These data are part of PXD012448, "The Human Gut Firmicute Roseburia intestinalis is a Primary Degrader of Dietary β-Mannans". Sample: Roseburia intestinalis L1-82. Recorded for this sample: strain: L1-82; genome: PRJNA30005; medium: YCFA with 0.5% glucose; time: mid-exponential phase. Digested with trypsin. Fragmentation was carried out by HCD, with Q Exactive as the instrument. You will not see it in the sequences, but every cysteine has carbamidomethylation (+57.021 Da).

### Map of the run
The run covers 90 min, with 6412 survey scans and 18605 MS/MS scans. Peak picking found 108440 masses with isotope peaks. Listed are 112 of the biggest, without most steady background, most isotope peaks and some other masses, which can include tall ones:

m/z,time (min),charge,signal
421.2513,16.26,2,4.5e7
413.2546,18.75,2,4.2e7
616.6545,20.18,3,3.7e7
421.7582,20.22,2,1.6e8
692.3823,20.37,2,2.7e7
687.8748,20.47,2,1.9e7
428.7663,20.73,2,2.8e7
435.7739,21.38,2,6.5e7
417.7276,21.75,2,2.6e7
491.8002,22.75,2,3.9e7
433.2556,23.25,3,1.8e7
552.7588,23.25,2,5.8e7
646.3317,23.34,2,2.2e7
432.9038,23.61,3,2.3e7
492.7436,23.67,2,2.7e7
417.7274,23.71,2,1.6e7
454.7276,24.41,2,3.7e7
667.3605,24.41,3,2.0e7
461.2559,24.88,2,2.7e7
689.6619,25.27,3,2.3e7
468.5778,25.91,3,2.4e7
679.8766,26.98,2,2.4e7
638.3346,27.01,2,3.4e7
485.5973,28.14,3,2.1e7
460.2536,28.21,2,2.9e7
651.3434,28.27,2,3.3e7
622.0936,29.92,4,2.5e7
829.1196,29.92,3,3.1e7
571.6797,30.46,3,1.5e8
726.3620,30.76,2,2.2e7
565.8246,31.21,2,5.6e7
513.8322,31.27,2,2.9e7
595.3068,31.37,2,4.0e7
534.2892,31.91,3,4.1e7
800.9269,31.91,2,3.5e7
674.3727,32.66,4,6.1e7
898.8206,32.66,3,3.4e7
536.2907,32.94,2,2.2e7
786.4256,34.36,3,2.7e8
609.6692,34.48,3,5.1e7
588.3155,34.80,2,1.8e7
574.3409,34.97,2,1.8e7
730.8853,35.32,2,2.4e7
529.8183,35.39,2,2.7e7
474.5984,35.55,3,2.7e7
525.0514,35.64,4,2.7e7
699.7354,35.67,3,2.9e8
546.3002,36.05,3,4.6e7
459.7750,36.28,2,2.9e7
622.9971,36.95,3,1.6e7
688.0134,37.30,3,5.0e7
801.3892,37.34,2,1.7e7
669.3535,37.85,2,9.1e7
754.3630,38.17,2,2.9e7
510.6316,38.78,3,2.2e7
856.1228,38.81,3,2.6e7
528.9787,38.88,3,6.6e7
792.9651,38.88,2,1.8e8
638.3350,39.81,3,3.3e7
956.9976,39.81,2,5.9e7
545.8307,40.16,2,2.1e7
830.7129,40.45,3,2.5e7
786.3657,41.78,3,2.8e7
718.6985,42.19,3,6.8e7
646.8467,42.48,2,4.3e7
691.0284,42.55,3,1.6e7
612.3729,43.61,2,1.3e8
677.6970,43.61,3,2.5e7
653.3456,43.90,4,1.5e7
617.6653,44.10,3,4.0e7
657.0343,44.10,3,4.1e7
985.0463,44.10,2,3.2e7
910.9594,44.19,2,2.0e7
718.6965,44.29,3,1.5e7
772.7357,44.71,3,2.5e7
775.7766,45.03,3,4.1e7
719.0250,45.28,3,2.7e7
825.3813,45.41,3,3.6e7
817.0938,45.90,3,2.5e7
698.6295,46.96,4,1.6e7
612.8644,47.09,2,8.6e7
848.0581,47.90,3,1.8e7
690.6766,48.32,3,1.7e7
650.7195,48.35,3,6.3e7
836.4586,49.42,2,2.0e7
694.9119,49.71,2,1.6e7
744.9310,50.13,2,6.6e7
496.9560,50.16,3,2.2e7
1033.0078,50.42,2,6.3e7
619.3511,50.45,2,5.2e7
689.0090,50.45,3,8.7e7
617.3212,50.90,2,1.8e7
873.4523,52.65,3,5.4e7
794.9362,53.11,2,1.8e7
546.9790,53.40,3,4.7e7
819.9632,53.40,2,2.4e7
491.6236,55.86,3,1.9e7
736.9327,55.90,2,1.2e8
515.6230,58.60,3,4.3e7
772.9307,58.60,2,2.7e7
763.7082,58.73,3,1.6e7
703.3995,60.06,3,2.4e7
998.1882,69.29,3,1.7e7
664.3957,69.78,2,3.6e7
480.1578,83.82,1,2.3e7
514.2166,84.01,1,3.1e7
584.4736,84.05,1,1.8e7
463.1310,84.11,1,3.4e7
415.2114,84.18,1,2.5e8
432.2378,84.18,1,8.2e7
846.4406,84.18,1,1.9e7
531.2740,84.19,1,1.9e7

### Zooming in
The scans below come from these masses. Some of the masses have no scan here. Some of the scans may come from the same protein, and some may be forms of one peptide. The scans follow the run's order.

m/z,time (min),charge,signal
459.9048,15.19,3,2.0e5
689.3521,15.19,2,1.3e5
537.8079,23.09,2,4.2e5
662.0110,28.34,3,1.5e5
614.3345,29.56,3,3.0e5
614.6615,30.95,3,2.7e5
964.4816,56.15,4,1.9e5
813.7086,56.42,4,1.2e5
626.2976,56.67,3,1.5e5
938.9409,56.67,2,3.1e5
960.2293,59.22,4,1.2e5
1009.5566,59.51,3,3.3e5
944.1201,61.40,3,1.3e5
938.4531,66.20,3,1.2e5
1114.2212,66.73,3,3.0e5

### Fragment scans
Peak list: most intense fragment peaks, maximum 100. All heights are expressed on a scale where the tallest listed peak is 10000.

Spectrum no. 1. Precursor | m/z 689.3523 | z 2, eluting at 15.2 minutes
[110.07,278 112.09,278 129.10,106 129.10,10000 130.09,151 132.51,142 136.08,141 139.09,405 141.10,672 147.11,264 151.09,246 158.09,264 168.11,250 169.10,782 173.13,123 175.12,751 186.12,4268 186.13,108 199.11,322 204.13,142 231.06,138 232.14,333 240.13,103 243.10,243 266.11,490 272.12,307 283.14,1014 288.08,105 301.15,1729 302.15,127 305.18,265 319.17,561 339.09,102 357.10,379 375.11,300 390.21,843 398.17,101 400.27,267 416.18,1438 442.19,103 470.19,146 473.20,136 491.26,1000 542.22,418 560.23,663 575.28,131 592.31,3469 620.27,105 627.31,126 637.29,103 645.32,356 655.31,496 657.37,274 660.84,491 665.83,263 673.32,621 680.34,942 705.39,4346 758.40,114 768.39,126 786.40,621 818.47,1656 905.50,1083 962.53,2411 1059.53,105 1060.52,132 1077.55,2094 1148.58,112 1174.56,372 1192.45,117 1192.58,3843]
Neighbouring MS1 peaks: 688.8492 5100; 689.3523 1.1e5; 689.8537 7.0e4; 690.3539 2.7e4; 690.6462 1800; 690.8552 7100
Interpreted peaks: [(175.12, "y1 +R"), (232.14, "y2 +G"), (319.17, "y3 +S"), (390.21, "y4 +A"), (491.26, "y5 +T"), (592.31, "y6 +T"), (705.39, "y7 +I"), (818.47, "y8 +I"), (905.50, "y9 +S"), (962.53, "y10 +G"), (1077.55, "y11 +D"), (1192.58, "y12 +D"), (660.84, "y13++ +K"), (186.12, "b2 +GK"), (301.15, "b3 +D"), (416.18, "b4 +D"), (473.20, "b5 +G"), (560.23, "b6 +S"), (673.32, "b7 +I"), (786.40, "b8 +I"), (1059.53, "b11 +TTA"), (158.09, "y1-NH3"), (302.15, "y3-NH3"), (575.28, "y6-NH3"), (1060.52, "y11-NH3"), (1174.56, "y12-H2O"), (168.11, "b2-H2O"), (169.10, "b2-NH3"), (283.14, "b3-H2O"), (398.17, "b4-H2O"), (542.22, "b6-H2O"), (655.31, "b7-H2O"), (768.39, "b8-H2O"), (645.32, "a7"), (758.40, "a8"), (680.34, "precursor-H2O++"), (231.06, "internal DD"), (288.08, "internal DDG"), (375.11, "internal DDGS"), (112.09, "imm R-NH3")]
First choice: GKDDGSIITTASGR (confidence 99%)

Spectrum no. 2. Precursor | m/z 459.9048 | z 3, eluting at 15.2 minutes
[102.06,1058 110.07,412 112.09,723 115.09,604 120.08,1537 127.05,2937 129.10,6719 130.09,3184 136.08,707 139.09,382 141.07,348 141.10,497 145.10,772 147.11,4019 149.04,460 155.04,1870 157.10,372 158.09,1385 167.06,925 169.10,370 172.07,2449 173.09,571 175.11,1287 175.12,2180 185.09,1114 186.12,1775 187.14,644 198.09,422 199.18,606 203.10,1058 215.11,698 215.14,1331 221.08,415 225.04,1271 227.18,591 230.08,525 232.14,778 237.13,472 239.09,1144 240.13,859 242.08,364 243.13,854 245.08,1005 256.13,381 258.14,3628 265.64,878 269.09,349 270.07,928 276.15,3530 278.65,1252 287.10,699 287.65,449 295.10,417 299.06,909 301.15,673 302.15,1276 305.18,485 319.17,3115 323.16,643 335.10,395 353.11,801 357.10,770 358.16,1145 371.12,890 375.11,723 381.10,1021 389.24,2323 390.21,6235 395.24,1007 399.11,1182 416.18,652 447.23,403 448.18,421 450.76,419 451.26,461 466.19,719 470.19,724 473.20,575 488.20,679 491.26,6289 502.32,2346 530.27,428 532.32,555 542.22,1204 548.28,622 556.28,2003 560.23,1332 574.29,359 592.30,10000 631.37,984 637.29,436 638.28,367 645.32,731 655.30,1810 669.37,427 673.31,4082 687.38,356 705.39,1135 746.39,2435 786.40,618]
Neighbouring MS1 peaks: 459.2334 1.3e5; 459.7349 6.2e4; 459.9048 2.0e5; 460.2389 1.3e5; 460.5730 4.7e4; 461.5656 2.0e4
Same neutral mass as scan 1, in a different charge state and at about the same time. The peaks in common include scan 1's b8, y1, y2, y3, y4, y5, y6 and y7.
Interpreted peaks: [(175.12, "y1 +R"), (232.14, "y2 +G"), (319.17, "y3 +S"), (390.21, "y4 +A"), (491.26, "y5 +T"), (592.30, "y6 +T"), (705.39, "y7 +I"), (186.12, "b2 +GK"), (301.15, "b3 +D"), (416.18, "b4 +D"), (473.20, "b5 +G"), (560.23, "b6 +S"), (673.31, "b7 +I"), (786.40, "b8 +I"), (530.27, "b11++ +TTA"), (158.09, "y1-NH3"), (215.11, "y2-NH3"), (302.15, "y3-NH3"), (237.13, "y5-H2O++"), (574.29, "y6-H2O"), (287.65, "y6-H2O++"), (687.38, "y7-H2O"), (169.10, "b2-NH3"), (542.22, "b6-H2O"), (655.30, "b7-H2O"), (645.32, "a7"), (240.13, "internal GSI-H2O"), (258.14, "internal GSI"), (375.11, "internal DDGS"), (112.09, "imm R-NH3")]
First choice: GKDDGSIITTASGR (confidence 99%)

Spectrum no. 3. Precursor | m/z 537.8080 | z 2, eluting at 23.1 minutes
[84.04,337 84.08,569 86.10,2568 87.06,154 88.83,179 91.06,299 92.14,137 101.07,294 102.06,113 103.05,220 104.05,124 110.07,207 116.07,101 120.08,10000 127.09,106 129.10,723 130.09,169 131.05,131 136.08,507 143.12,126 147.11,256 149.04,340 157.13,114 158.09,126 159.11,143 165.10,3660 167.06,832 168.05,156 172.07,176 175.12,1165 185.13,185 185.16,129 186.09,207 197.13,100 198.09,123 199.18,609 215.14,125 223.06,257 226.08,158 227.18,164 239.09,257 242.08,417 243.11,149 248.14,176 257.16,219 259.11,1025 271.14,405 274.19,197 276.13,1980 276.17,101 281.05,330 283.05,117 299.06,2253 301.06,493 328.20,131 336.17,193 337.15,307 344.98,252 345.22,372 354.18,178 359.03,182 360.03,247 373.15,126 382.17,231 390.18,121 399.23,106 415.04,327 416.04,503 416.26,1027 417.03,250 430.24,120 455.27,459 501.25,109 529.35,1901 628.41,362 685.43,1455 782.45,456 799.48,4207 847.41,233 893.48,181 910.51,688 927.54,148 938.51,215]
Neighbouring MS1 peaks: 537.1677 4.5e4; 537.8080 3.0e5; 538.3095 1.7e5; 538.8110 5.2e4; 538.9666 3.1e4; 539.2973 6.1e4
Interpreted peaks: [(175.12, "y1 +R"), (274.19, "y2 +V"), (345.22, "y3 +A"), (416.26, "y4 +A"), (529.35, "y5 +I"), (628.41, "y6 +V"), (685.43, "y7 +G"), (799.48, "y8 +N"), (927.54, "y9 +Q"), (276.13, "b2 +FQ"), (390.18, "b3 +N"), (158.09, "y1-NH3"), (257.16, "y2-NH3"), (328.20, "y3-NH3"), (399.23, "y4-NH3"), (782.45, "y8-NH3"), (910.51, "y9-NH3"), (259.11, "b2-NH3"), (373.15, "b3-NH3"), (248.14, "a2"), (157.13, "internal IA-CO"), (172.07, "internal NG"), (185.13, "internal IA"), (243.11, "internal QN"), (271.14, "internal NGV"), (84.04, "imm Q-NH3"), (86.10, "imm L/I"), (87.06, "imm N"), (101.07, "imm Q"), (120.08, "imm F")]
First choice: FQNGVIAAVR (confidence 99%)

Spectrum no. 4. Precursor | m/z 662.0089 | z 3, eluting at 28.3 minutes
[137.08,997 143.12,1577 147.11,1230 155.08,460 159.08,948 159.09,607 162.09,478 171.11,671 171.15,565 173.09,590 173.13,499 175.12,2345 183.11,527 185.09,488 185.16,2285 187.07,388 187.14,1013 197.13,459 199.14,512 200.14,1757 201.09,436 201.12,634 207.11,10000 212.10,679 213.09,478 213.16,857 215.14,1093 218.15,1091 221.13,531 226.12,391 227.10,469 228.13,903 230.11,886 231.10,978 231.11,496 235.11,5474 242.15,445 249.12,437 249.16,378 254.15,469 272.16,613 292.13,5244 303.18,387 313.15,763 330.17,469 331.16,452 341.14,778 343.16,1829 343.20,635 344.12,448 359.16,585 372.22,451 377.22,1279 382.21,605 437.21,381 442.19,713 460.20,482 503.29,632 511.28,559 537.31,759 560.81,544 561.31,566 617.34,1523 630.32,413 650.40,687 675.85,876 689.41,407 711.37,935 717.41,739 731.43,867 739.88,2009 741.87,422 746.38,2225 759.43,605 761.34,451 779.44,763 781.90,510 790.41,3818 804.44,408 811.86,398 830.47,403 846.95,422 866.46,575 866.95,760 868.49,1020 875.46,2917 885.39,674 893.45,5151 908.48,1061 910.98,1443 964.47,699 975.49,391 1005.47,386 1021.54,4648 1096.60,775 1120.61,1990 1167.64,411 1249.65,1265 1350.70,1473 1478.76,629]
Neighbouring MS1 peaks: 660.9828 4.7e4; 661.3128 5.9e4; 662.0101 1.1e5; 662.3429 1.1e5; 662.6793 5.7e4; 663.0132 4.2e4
Interpreted peaks: [(175.12, "y1 +R"), (303.18, "y2 +Q"), (503.29, "y4 +SI"), (617.34, "y5 +N"), (746.38, "y6 +E"), (893.45, "y7 +F"), (1021.54, "y8 +K"), (511.28, "y8++"), (1120.61, "y9 +V"), (560.81, "y9++"), (1249.65, "y10 +E"), (1350.70, "y11 +T"), (675.85, "y11++"), (711.37, "y12++ +A"), (1478.76, "y13 +G"), (739.88, "y13++"), (790.41, "y14++ +T"), (846.95, "y15++ +L"), (875.46, "y16++ +G"), (910.98, "y17++ +A"), (235.11, "b2 +YA"), (292.13, "b3 +G"), (781.90, "y14-NH3++"), (866.46, "y16-H2O++"), (866.95, "y16-NH3++"), (207.11, "a2"), (143.12, "internal GL-CO"), (155.08, "internal AT-H2O"), (159.08, "internal TG"), (171.11, "internal GL"), (173.09, "internal AT"), (173.13, "internal SI-CO"), (183.11, "internal SI-H2O"), (187.14, "internal LT-CO"), (197.13, "internal LT-H2O"), (201.12, "internal SI"), (212.10, "internal TGA-H2O"), (213.09, "internal TE-H2O"), (215.14, "internal LT"), (230.11, "internal TGA"), (231.10, "internal TE"), (242.15, "internal IQ"), (254.15, "internal GLT-H2O"), (272.16, "internal GLT"), (330.17, "internal TEV"), (331.16, "internal TGAT"), (343.20, "internal AGLT"), (359.16, "internal GATE"), (561.31, "y9++ M+1")]
First choice: YAGLTGATEVKFENSIQR (confidence 99%)

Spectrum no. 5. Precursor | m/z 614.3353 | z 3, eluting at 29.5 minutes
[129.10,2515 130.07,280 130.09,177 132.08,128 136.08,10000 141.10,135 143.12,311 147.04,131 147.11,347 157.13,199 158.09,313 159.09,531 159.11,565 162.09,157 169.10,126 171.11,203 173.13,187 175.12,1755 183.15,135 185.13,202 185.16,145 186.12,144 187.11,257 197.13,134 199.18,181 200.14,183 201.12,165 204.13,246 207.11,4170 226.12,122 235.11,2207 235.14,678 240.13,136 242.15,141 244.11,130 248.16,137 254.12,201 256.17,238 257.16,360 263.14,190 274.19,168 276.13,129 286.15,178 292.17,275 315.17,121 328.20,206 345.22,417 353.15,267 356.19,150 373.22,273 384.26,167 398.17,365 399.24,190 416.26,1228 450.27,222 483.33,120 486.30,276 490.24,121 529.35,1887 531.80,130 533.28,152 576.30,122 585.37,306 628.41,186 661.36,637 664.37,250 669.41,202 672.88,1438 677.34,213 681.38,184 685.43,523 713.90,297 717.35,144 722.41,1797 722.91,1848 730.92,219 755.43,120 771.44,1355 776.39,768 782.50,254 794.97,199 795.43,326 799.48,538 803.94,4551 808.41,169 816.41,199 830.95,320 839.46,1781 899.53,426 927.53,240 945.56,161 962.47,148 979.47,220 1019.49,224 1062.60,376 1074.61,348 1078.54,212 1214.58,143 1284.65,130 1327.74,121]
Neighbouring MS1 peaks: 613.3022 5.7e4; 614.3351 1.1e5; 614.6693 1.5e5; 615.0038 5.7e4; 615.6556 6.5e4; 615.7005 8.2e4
Compared with scan 3, the neutral mass is about 766.38 Da heavier. The peaks in common include that scan's y2, y3, y4, y5, y6, y7, y8 and y9.
Interpreted peaks: [(175.12, "y1 +R"), (274.19, "y2 +V"), (345.22, "y3 +A"), (416.26, "y4 +A"), (529.35, "y5 +I"), (628.41, "y6 +V"), (685.43, "y7 +G"), (799.48, "y8 +N"), (927.53, "y9 +Q"), (1074.61, "y10 +F"), (672.88, "y12++ +NR"), (722.41, "y13++ +V"), (803.94, "y14++ +Y"), (839.46, "y15++ +A"), (235.11, "b2 +YA"), (398.17, "b3 +Y"), (158.09, "y1-NH3"), (257.16, "y2-NH3"), (328.20, "y3-NH3"), (399.24, "y4-NH3"), (664.37, "y12-NH3++"), (713.90, "y13-NH3++"), (795.43, "y14-NH3++"), (830.95, "y15-NH3++"), (207.11, "a2"), (143.12, "internal AV-CO"), (157.13, "internal IA-CO"), (171.11, "internal AV"), (185.13, "internal IA"), (235.14, "internal YV-CO"), (242.15, "internal AAV"), (256.17, "internal IAA"), (263.14, "internal YV"), (276.13, "internal FQ"), (533.28, "internal YVNR"), (136.08, "imm Y"), (722.91, "y13++ M+1")]
First choice: YAYVNRFQNGVIAAVR (confidence 99%)

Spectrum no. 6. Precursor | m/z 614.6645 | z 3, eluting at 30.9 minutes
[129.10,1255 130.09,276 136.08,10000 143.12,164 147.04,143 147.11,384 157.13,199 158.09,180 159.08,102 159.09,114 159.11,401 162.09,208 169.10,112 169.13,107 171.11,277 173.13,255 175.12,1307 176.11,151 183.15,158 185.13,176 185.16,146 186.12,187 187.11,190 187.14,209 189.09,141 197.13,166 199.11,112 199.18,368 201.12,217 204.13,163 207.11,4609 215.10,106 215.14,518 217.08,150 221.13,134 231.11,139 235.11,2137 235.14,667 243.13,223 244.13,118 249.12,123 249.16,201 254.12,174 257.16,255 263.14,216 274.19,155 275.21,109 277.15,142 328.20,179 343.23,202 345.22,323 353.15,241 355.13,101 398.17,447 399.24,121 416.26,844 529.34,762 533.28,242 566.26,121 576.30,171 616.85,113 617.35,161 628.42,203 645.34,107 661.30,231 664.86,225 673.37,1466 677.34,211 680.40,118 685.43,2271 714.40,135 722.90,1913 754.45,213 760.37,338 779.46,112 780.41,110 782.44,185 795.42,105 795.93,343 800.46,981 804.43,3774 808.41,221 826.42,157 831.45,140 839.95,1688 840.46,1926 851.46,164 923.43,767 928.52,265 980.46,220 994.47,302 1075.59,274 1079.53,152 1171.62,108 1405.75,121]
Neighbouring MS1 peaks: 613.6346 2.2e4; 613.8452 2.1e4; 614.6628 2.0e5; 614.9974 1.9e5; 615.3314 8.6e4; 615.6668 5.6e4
Relative to scan 5, the neutral mass is about 0.99 Da heavier. Recurring here: scan 5's b3, y1, y2, y3, y4, y5, y6 and y7. Moved by the same mass, divided by the ion's charge: scan 5's y8 to 800.46, y9 to 928.52, y10 to 1075.59, y12++ to 673.37, y13++ to 722.90.
Interpreted peaks: [(175.12, "y1 +R"), (274.19, "y2 +V"), (345.22, "y3 +A"), (416.26, "y4 +A"), (529.34, "y5 +I"), (628.42, "y6 +V"), (685.43, "y7 +G"), (800.46, "y8 +N[Deamidated]"), (928.52, "y9 +Q"), (1075.59, "y10 +F"), (673.37, "y12++ +NR"), (722.90, "y13++ +V"), (804.43, "y14++ +Y"), (839.95, "y15++ +A"), (235.11, "b2 +YA"), (398.17, "b3 +Y"), (158.09, "y1-NH3"), (257.16, "y2-NH3"), (328.20, "y3-NH3"), (399.24, "y4-NH3"), (664.86, "y12-NH3++"), (714.40, "y13-NH3++"), (795.93, "y14-NH3++"), (831.45, "y15-NH3++"), (207.11, "a2"), (143.12, "internal AV-CO"), (157.13, "internal IA-CO"), (171.11, "internal AV"), (185.13, "internal IA"), (235.14, "internal YV-CO"), (263.14, "internal YV"), (533.28, "internal YVNR"), (136.08, "imm Y"), (840.46, "y15++ M+1")]
First choice: YAYVNRFQN[Deamidated]GVIAAVR (confidence 99%)

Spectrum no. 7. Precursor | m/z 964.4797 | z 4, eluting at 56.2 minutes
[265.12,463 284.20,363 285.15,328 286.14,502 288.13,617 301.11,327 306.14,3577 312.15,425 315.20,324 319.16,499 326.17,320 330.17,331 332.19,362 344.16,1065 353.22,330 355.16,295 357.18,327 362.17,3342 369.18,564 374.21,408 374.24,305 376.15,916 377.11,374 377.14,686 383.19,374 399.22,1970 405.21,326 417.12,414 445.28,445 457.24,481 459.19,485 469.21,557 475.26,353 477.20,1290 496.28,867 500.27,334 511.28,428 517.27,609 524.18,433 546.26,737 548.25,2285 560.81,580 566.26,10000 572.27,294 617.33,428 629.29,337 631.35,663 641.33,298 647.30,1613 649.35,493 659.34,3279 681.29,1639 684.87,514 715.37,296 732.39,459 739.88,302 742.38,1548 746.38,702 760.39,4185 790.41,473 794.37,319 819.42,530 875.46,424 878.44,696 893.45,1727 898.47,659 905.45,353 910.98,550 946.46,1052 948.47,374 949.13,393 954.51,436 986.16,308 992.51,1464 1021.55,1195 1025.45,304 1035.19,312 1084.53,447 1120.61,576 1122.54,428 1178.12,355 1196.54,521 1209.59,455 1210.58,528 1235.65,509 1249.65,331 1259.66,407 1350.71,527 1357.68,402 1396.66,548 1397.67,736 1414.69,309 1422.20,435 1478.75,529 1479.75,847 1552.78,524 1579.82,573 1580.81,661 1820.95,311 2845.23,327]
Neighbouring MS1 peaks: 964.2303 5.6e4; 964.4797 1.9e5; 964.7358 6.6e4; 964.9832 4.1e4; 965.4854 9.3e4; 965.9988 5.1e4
Interpreted peaks: [(617.33, "y5"), (746.38, "y6 +E"), (893.45, "y7 +F"), (1021.55, "y8 +K"), (511.28, "y8++"), (1120.61, "y9 +V"), (560.81, "y9++"), (374.21, "y9+++"), (1249.65, "y10 +E"), (1350.71, "y11 +T"), (1478.75, "y13 +GA"), (739.88, "y13++"), (1579.82, "y14 +T"), (790.41, "y14++"), (875.46, "y16++ +GL"), (1820.95, "y17 +A"), (910.98, "y17++"), (992.51, "y18++ +Y"), (1357.68, "y24++"), (905.45, "y24+++"), (1422.20, "y25++ +E"), (948.47, "y25+++"), (986.16, "y26+++ +L"), (1035.19, "y27+++ +F"), (1122.54, "y29+++ +DM[Oxidation]"), (1209.59, "y31+++ +FN"), (374.24, "b3 +ILF"), (1479.75, "y13 M+1"), (1580.81, "y14 M+1")]
First choice: ILFNDM[Oxidation]FLENMDELKYAGLTGATEVKFENSIQR isolated at M+2 (confidence 85%) or ILFN[Deamidated]DM[Oxidation]FLENMDELKYAGLTGATEVKFENSIQR isolated at M+1 (confidence 15%)

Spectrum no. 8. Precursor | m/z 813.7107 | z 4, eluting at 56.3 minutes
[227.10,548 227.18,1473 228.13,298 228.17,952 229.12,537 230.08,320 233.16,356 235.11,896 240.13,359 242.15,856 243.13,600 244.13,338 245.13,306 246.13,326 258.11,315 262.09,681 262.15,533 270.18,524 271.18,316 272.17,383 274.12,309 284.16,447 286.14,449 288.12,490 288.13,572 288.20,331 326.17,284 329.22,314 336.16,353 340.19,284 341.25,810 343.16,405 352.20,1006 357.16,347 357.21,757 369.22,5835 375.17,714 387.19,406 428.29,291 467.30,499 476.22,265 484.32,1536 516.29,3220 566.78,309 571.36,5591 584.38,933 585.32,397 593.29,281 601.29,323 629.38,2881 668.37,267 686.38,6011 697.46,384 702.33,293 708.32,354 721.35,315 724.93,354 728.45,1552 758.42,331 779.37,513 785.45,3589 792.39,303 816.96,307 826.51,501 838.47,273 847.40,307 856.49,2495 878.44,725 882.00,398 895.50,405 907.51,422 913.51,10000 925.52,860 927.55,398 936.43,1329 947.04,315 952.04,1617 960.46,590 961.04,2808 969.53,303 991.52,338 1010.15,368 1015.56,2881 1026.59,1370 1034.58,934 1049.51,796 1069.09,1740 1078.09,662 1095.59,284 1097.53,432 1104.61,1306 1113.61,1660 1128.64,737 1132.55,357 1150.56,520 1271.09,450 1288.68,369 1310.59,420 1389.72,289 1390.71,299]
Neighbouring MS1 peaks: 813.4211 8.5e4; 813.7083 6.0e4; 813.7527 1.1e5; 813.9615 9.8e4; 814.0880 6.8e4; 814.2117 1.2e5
Interpreted peaks: [(288.20, "y2 +IR"), (484.32, "y4 +PV"), (571.36, "y5 +S"), (686.38, "y6 +D"), (785.45, "y7 +V"), (856.49, "y8 +A"), (913.51, "y9 +G"), (1026.59, "y10 +I"), (228.17, "b2 +VK"), (341.25, "b3 +I"), (428.29, "b4 +S"), (584.38, "b6 +GV"), (697.46, "b7 +L"), (826.51, "b8 +E"), (927.55, "b9 +T"), (724.93, "b14++"), (882.00, "b18++"), (925.52, "b19++ +S"), (961.04, "b20++ +A"), (1034.58, "b21++ +F"), (1078.09, "b22++ +S"), (1113.61, "b23++ +A"), (271.18, "y2-NH3"), (668.37, "y6-H2O"), (895.50, "y9-H2O"), (467.30, "b5-H2O"), (952.04, "b20-H2O++"), (1069.09, "b22-H2O++"), (1104.61, "b23-H2O++"), (228.13, "internal IGG"), (235.11, "internal FS"), (242.15, "internal AIG"), (243.13, "internal LE"), (244.13, "internal SGV"), (270.18, "internal GVL"), (284.16, "internal SPV"), (286.14, "internal AVD"), (329.22, "internal KIS"), (343.16, "internal GAVD"), (357.21, "internal ISGV")]
First choice: VKISGVLETITGLHIGGSSAFSAIGAVDSPVIR (confidence 99%)

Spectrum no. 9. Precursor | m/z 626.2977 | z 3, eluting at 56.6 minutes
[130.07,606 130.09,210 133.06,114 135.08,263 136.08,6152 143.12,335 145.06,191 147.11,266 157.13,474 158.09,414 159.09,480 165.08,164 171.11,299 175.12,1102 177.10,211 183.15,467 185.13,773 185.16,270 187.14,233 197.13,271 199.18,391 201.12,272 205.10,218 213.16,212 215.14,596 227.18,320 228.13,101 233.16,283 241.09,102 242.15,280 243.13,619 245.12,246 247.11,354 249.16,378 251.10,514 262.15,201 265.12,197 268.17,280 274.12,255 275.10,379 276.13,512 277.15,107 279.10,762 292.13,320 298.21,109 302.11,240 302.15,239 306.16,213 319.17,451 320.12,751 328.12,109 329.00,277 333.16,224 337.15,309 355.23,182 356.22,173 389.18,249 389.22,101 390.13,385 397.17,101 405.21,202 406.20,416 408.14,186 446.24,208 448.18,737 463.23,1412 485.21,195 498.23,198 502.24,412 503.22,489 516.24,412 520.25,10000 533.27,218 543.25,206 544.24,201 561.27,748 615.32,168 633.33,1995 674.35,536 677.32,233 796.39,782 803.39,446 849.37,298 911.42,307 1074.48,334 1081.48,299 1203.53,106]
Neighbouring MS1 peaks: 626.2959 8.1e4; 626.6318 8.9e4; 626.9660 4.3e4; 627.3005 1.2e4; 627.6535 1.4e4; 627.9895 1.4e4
Interpreted peaks: [(175.12, "y1 +R"), (262.15, "y2 +S"), (319.17, "y3 +G"), (406.20, "y4 +S"), (463.23, "y5 +G"), (520.25, "y6 +G"), (633.33, "y7 +L"), (796.39, "y8 +Y"), (911.42, "y9 +D"), (1074.48, "y10 +Y"), (1203.53, "y11 +E"), (320.12, "b3 +DGF"), (448.18, "b4 +Q"), (561.27, "b5 +L"), (674.35, "b6 +L"), (803.39, "b7 +E"), (1081.48, "b9 +YD"), (158.09, "y1-NH3"), (245.12, "y2-NH3"), (302.15, "y3-NH3"), (389.18, "y4-NH3"), (502.24, "y6-H2O"), (503.22, "y6-NH3"), (615.32, "y7-H2O"), (302.11, "b3-H2O"), (543.25, "b5-H2O"), (544.24, "b5-NH3"), (145.06, "a2"), (292.13, "a3"), (533.27, "a5"), (143.12, "internal LG-CO"), (171.11, "internal LG"), (177.10, "internal GF-CO"), (199.18, "internal LL-CO"), (205.10, "internal GF"), (215.14, "internal LE-CO"), (227.18, "internal LL"), (228.13, "internal LGG"), (242.15, "internal QL"), (243.13, "internal LE"), (249.16, "internal YL-CO"), (251.10, "internal YD-CO"), (276.13, "internal FQ"), (277.15, "internal YL"), (279.10, "internal YD"), (333.16, "internal GFQ"), (355.23, "internal QLL"), (356.22, "internal LLE"), (389.22, "internal FQL"), (390.13, "internal EYD-H2O"), (408.14, "internal EYD"), (446.24, "internal GFQL"), (136.08, "imm Y")]
First choice: DGFQLLEYDYLGGSGSR (confidence 99%)

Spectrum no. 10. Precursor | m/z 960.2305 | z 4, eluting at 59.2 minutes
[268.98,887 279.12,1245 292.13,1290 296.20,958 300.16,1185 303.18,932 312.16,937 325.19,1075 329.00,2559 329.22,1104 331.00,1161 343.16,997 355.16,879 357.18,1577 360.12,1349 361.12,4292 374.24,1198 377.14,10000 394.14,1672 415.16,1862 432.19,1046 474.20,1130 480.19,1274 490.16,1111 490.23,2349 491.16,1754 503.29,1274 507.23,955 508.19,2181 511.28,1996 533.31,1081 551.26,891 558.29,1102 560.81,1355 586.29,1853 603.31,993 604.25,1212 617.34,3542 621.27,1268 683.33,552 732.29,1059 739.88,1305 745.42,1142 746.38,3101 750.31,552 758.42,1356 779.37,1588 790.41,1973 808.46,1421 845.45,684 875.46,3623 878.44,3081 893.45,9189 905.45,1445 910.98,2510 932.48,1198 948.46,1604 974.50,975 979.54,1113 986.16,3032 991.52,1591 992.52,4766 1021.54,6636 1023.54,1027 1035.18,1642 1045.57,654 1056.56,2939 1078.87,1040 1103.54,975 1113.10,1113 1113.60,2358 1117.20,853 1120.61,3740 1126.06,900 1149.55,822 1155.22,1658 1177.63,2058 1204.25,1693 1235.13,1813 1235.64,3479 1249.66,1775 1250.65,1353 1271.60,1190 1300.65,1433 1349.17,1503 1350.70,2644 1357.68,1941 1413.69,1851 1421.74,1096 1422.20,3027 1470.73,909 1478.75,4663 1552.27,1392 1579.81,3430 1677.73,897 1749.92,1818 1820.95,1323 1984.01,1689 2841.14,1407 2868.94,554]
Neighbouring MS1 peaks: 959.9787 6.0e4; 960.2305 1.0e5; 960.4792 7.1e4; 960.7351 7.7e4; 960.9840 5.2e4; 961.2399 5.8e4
Interpreted peaks: [(303.18, "y2 +QR"), (503.29, "y4 +SI"), (617.34, "y5 +N"), (746.38, "y6 +E"), (893.45, "y7 +F"), (1021.54, "y8 +K"), (511.28, "y8++"), (1120.61, "y9 +V"), (560.81, "y9++"), (1249.66, "y10 +E"), (1350.70, "y11 +T"), (1421.74, "y12 +A"), (1478.75, "y13 +G"), (739.88, "y13++"), (1579.81, "y14 +T"), (790.41, "y14++"), (1749.92, "y16 +GL"), (875.46, "y16++"), (1820.95, "y17 +A"), (910.98, "y17++"), (1984.01, "y18 +Y"), (992.52, "y18++"), (1056.56, "y19++ +K"), (1113.10, "y20++ +L"), (1177.63, "y21++ +E"), (1235.13, "y22++ +D"), (1300.65, "y23++ +M"), (1357.68, "y24++ +N"), (905.45, "y24+++"), (1422.20, "y25++ +E"), (948.46, "y25+++"), (986.16, "y26+++ +L"), (1552.27, "y27++ +F"), (1035.18, "y27+++"), (1078.87, "y28+++ +M"), (1117.20, "y29+++ +D"), (1155.22, "y30+++ +N"), (1204.25, "y31+++ +F"), (374.24, "b3 +ILF"), (603.31, "b5 +ND"), (1349.17, "y24-NH3++"), (1413.69, "y25-NH3++"), (586.29, "b5-NH3"), (279.12, "internal MF"), (292.13, "internal YAG"), (357.18, "internal LEN"), (361.12, "internal NDM"), (377.14, "internal FND"), (394.14, "internal DMF"), (490.16, "internal ENMD"), (490.23, "internal LFND"), (507.23, "internal DMFL"), (508.19, "internal FNDM"), (1113.60, "y20++ M+1"), (1235.64, "y22++ M+1")]
First choice: ILFNDMFLENMDELKYAGLTGATEVKFENSIQR isolated at M+1 (confidence 99%)

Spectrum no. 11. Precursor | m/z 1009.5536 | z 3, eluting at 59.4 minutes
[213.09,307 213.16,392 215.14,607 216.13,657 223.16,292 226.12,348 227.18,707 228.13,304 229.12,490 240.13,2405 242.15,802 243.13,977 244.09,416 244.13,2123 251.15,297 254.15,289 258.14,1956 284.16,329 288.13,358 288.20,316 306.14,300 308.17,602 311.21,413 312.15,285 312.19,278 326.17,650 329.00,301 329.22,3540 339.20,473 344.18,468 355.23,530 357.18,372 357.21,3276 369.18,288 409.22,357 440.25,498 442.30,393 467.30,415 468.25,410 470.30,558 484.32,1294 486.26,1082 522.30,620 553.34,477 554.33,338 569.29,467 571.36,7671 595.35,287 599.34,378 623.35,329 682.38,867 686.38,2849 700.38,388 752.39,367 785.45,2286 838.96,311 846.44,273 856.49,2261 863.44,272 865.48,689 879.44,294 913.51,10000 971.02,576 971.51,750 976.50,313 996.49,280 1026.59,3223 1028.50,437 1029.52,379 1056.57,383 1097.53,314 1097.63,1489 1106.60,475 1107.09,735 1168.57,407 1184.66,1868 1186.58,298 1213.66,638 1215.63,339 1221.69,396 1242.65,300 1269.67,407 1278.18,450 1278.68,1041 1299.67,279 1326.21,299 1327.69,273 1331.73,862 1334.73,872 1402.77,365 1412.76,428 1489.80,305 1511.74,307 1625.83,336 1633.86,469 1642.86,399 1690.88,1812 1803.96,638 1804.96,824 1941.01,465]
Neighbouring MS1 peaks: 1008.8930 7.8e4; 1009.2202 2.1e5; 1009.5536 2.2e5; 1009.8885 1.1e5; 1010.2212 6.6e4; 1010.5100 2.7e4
Interpreted peaks: [(288.20, "y2 +IR"), (484.32, "y4 +PV"), (571.36, "y5 +S"), (686.38, "y6 +D"), (785.45, "y7 +V"), (856.49, "y8 +A"), (913.51, "y9 +G"), (1026.59, "y10 +I"), (1097.63, "y11 +A"), (1184.66, "y12 +S"), (1331.73, "y13 +F"), (1402.77, "y14 +A"), (1489.80, "y15 +S"), (1633.86, "y17 +GS"), (1690.88, "y18 +G"), (1803.96, "y19 +I"), (1941.01, "y20 +H"), (971.02, "y20++"), (1106.60, "y23++ +TGL"), (1213.66, "y25++ +TI"), (1278.18, "y26++ +E"), (1334.73, "y27++ +L"), (1412.76, "y29++ +GV"), (258.14, "b3 +ISG"), (357.21, "b4 +V"), (470.30, "b5 +L"), (599.34, "b6 +E"), (700.38, "b7 +T"), (1221.69, "b12"), (1056.57, "b22++"), (467.30, "y4-NH3"), (554.33, "y5-NH3"), (1269.67, "y26-NH3++"), (1326.21, "y27-NH3++"), (240.13, "b3-H2O"), (339.20, "b4-H2O"), (682.38, "b7-H2O"), (329.22, "a4"), (442.30, "a5"), (213.16, "internal VL"), (215.14, "internal TI"), (223.16, "internal LH-CO"), (226.12, "internal SGV-H2O"), (228.13, "internal IGG"), (242.15, "internal AIG"), (243.13, "internal LE"), (244.13, "internal SGV"), (251.15, "internal LH"), (284.16, "internal SPV"), (288.13, "internal SAF-H2O"), (306.14, "internal SAF"), (308.17, "internal GLH"), (326.17, "internal LET-H2O"), (344.18, "internal LET"), (409.22, "internal TGLH"), (971.51, "y20++ M+1"), (1107.09, "y23++ M+1"), (1278.68, "y26++ M+1"), (1804.96, "y19 M+1")]
First choice: ISGVLETITGLHIGGSSAFSAIGAVDSPVIR isolated at M+2 (confidence 99%)

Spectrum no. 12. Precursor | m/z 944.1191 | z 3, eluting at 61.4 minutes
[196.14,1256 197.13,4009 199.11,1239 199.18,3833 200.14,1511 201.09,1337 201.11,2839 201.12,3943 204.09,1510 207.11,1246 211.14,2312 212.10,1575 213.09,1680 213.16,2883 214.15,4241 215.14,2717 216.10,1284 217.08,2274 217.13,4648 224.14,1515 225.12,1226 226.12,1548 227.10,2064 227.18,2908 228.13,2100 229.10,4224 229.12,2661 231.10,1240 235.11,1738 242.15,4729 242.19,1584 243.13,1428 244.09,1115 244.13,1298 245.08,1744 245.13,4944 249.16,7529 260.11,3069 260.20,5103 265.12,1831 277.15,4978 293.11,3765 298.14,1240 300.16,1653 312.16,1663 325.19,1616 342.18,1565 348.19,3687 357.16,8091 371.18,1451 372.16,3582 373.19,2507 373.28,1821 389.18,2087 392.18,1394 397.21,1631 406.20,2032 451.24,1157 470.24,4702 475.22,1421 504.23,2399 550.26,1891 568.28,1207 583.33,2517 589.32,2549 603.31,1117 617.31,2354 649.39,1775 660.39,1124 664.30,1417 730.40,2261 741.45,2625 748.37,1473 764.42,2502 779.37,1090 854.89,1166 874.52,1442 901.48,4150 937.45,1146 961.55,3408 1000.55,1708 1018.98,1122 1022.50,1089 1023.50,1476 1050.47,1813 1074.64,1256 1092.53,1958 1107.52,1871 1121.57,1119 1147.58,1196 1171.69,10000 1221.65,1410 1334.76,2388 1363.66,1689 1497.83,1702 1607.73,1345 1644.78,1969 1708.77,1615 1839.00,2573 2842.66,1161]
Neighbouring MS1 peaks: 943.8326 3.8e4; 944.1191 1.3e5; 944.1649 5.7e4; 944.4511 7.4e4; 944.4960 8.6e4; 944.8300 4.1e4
Interpreted peaks: [(260.20, "y2 +LK"), (373.28, "y3 +I"), (649.39, "y5 +FE"), (764.42, "y6 +D"), (901.48, "y7 +H"), (451.24, "y7++"), (1000.55, "y8 +V"), (1147.58, "y9 +M[Oxidation]"), (1363.66, "y11 +SE"), (1607.73, "y13 +DE"), (1708.77, "y14 +T"), (854.89, "y14++"), (1050.47, "y17++ +YEV"), (245.13, "b2 +FP"), (504.23, "b4 +MQ"), (617.31, "b5 +L"), (730.40, "b6 +I"), (1022.50, "b8 +YE"), (1121.57, "b9 +V"), (242.19, "y2-H2O"), (1644.78, "y14-CH4SO"), (217.13, "a2"), (589.32, "a5"), (1023.50, "b8 M+1")]
First choice: FPMQLIYEVTDESEM[Oxidation]VHDFEILK isolated at M+1 (confidence 99%)

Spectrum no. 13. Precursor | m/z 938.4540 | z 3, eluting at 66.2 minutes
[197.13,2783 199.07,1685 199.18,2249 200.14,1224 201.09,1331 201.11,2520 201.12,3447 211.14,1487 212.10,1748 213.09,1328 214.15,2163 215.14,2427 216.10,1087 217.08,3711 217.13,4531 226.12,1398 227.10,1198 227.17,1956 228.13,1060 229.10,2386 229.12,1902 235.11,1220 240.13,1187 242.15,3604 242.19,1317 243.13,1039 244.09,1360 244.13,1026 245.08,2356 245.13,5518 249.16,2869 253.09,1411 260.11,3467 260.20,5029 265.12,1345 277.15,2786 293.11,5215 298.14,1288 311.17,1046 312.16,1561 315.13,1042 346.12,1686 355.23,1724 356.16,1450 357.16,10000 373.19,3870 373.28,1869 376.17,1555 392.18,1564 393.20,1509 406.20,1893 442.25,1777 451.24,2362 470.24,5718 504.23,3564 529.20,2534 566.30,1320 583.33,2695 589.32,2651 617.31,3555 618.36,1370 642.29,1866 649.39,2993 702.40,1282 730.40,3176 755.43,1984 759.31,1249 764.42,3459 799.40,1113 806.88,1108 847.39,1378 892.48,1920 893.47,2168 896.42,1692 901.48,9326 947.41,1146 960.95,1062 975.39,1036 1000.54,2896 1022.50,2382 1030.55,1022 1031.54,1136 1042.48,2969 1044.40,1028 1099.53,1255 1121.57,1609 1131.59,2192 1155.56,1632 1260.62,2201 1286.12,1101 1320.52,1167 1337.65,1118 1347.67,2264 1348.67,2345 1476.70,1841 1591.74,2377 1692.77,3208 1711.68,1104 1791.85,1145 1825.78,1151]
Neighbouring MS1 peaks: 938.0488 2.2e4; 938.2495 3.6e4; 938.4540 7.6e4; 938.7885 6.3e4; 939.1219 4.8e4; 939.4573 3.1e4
Interpreted peaks: [(260.20, "y2 +LK"), (373.28, "y3 +I"), (649.39, "y5 +FE"), (764.42, "y6 +D"), (901.48, "y7 +H"), (451.24, "y7++"), (1000.54, "y8 +V"), (1131.59, "y9 +M"), (566.30, "y9++"), (1260.62, "y10 +E"), (1347.67, "y11 +S"), (1476.70, "y12 +E"), (1591.74, "y13 +D"), (1692.77, "y14 +T"), (1791.85, "y15 +V"), (896.42, "y15++"), (960.95, "y16++ +E"), (1042.48, "y17++ +Y"), (1155.56, "y19++ +LI"), (245.13, "b2 +FP"), (376.17, "b3 +M"), (504.23, "b4 +Q"), (617.31, "b5 +L"), (730.40, "b6 +I"), (893.47, "b7 +Y"), (1022.50, "b8 +E"), (1121.57, "b9 +V"), (1337.65, "b11 +TD"), (242.19, "y2-H2O"), (217.13, "a2"), (589.32, "a5"), (702.40, "a6"), (346.12, "internal TDE"), (355.23, "internal QLI"), (357.16, "internal PMQ"), (373.19, "internal MQL"), (392.18, "internal YEV"), (406.20, "internal IYE"), (470.24, "internal PMQL"), (529.20, "internal HDFE"), (583.33, "internal PMQLI"), (1348.67, "y11 M+1")]
First choice: FPMQLIYEVTDESEMVHDFEILK (confidence 98%)

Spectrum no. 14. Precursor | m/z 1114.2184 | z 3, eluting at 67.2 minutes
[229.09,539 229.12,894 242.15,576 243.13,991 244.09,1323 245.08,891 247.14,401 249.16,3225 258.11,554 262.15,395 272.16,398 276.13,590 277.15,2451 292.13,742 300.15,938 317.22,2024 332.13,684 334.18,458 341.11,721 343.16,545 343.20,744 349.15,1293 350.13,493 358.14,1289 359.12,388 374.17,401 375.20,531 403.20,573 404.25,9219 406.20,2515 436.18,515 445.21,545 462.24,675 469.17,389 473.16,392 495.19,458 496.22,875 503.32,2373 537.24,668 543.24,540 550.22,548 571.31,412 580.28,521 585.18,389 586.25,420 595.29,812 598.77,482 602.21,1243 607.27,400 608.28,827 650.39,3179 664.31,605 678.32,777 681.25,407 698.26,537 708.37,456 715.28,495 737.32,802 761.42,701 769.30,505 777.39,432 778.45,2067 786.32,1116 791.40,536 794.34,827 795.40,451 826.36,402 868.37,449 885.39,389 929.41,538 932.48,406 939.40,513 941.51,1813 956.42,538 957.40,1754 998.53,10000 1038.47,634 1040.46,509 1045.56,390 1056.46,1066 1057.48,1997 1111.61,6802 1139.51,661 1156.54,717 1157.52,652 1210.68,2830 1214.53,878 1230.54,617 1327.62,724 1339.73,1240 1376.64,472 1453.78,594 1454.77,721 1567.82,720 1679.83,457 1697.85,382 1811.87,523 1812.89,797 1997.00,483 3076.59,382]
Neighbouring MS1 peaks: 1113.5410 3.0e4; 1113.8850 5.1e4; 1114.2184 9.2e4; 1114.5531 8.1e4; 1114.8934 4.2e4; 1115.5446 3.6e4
Interpreted peaks: nothing assigned
First choice: unidentified

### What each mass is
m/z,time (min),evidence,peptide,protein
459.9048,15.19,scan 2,GKDDGSIITTASGR,Uncharacterized protein (C7G8T2)
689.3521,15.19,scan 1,GKDDGSIITTASGR,Uncharacterized protein (C7G8T2)
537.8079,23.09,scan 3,FQNGVIAAVR,Uncharacterized protein (C7G8T2)
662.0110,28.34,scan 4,YAGLTGATEVKFENSIQR,csm3
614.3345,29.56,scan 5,YAYVNRFQNGVIAAVR,Uncharacterized protein (C7G8T2)
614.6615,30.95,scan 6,YAYVNRFQN[Deamidated]GVIAAVR,Uncharacterized protein (C7G8T2)
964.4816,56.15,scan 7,ILFNDM[Oxidation]FLENMDELKYAGLTGATEVKFENSIQR isolated at M+2,csm3
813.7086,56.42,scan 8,VKISGVLETITGLHIGGSSAFSAIGAVDSPVIR,csm3
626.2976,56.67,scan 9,DGFQLLEYDYLGGSGSR,csm3
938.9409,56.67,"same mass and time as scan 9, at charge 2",DGFQLLEYDYLGGSGSR,csm3
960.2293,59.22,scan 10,ILFNDMFLENMDELKYAGLTGATEVKFENSIQR isolated at M+1,csm3
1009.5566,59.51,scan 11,ISGVLETITGLHIGGSSAFSAIGAVDSPVIR isolated at M+2,csm3
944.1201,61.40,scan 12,FPMQLIYEVTDESEM[Oxidation]VHDFEILK isolated at M+1,csm3
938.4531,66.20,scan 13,FPMQLIYEVTDESEMVHDFEILK,csm3
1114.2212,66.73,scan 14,unlabelled,-

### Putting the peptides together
- Scans 1, 2, 3, 5 and 6: 3 peptides of Uncharacterized protein (RIL182_00919, C7G8T2). These scans cover residues 162-175 and 179-194 of its 199 residues.
- Scans 4, 7, 8, 9, 10, 11, 12 and 13: 6 peptides of CRISPR system Cms endoribonuclease Csm3 (csm3, C7G6C5). These scans cover residues 5-37, 95-127 and 146-185 of its 220 residues.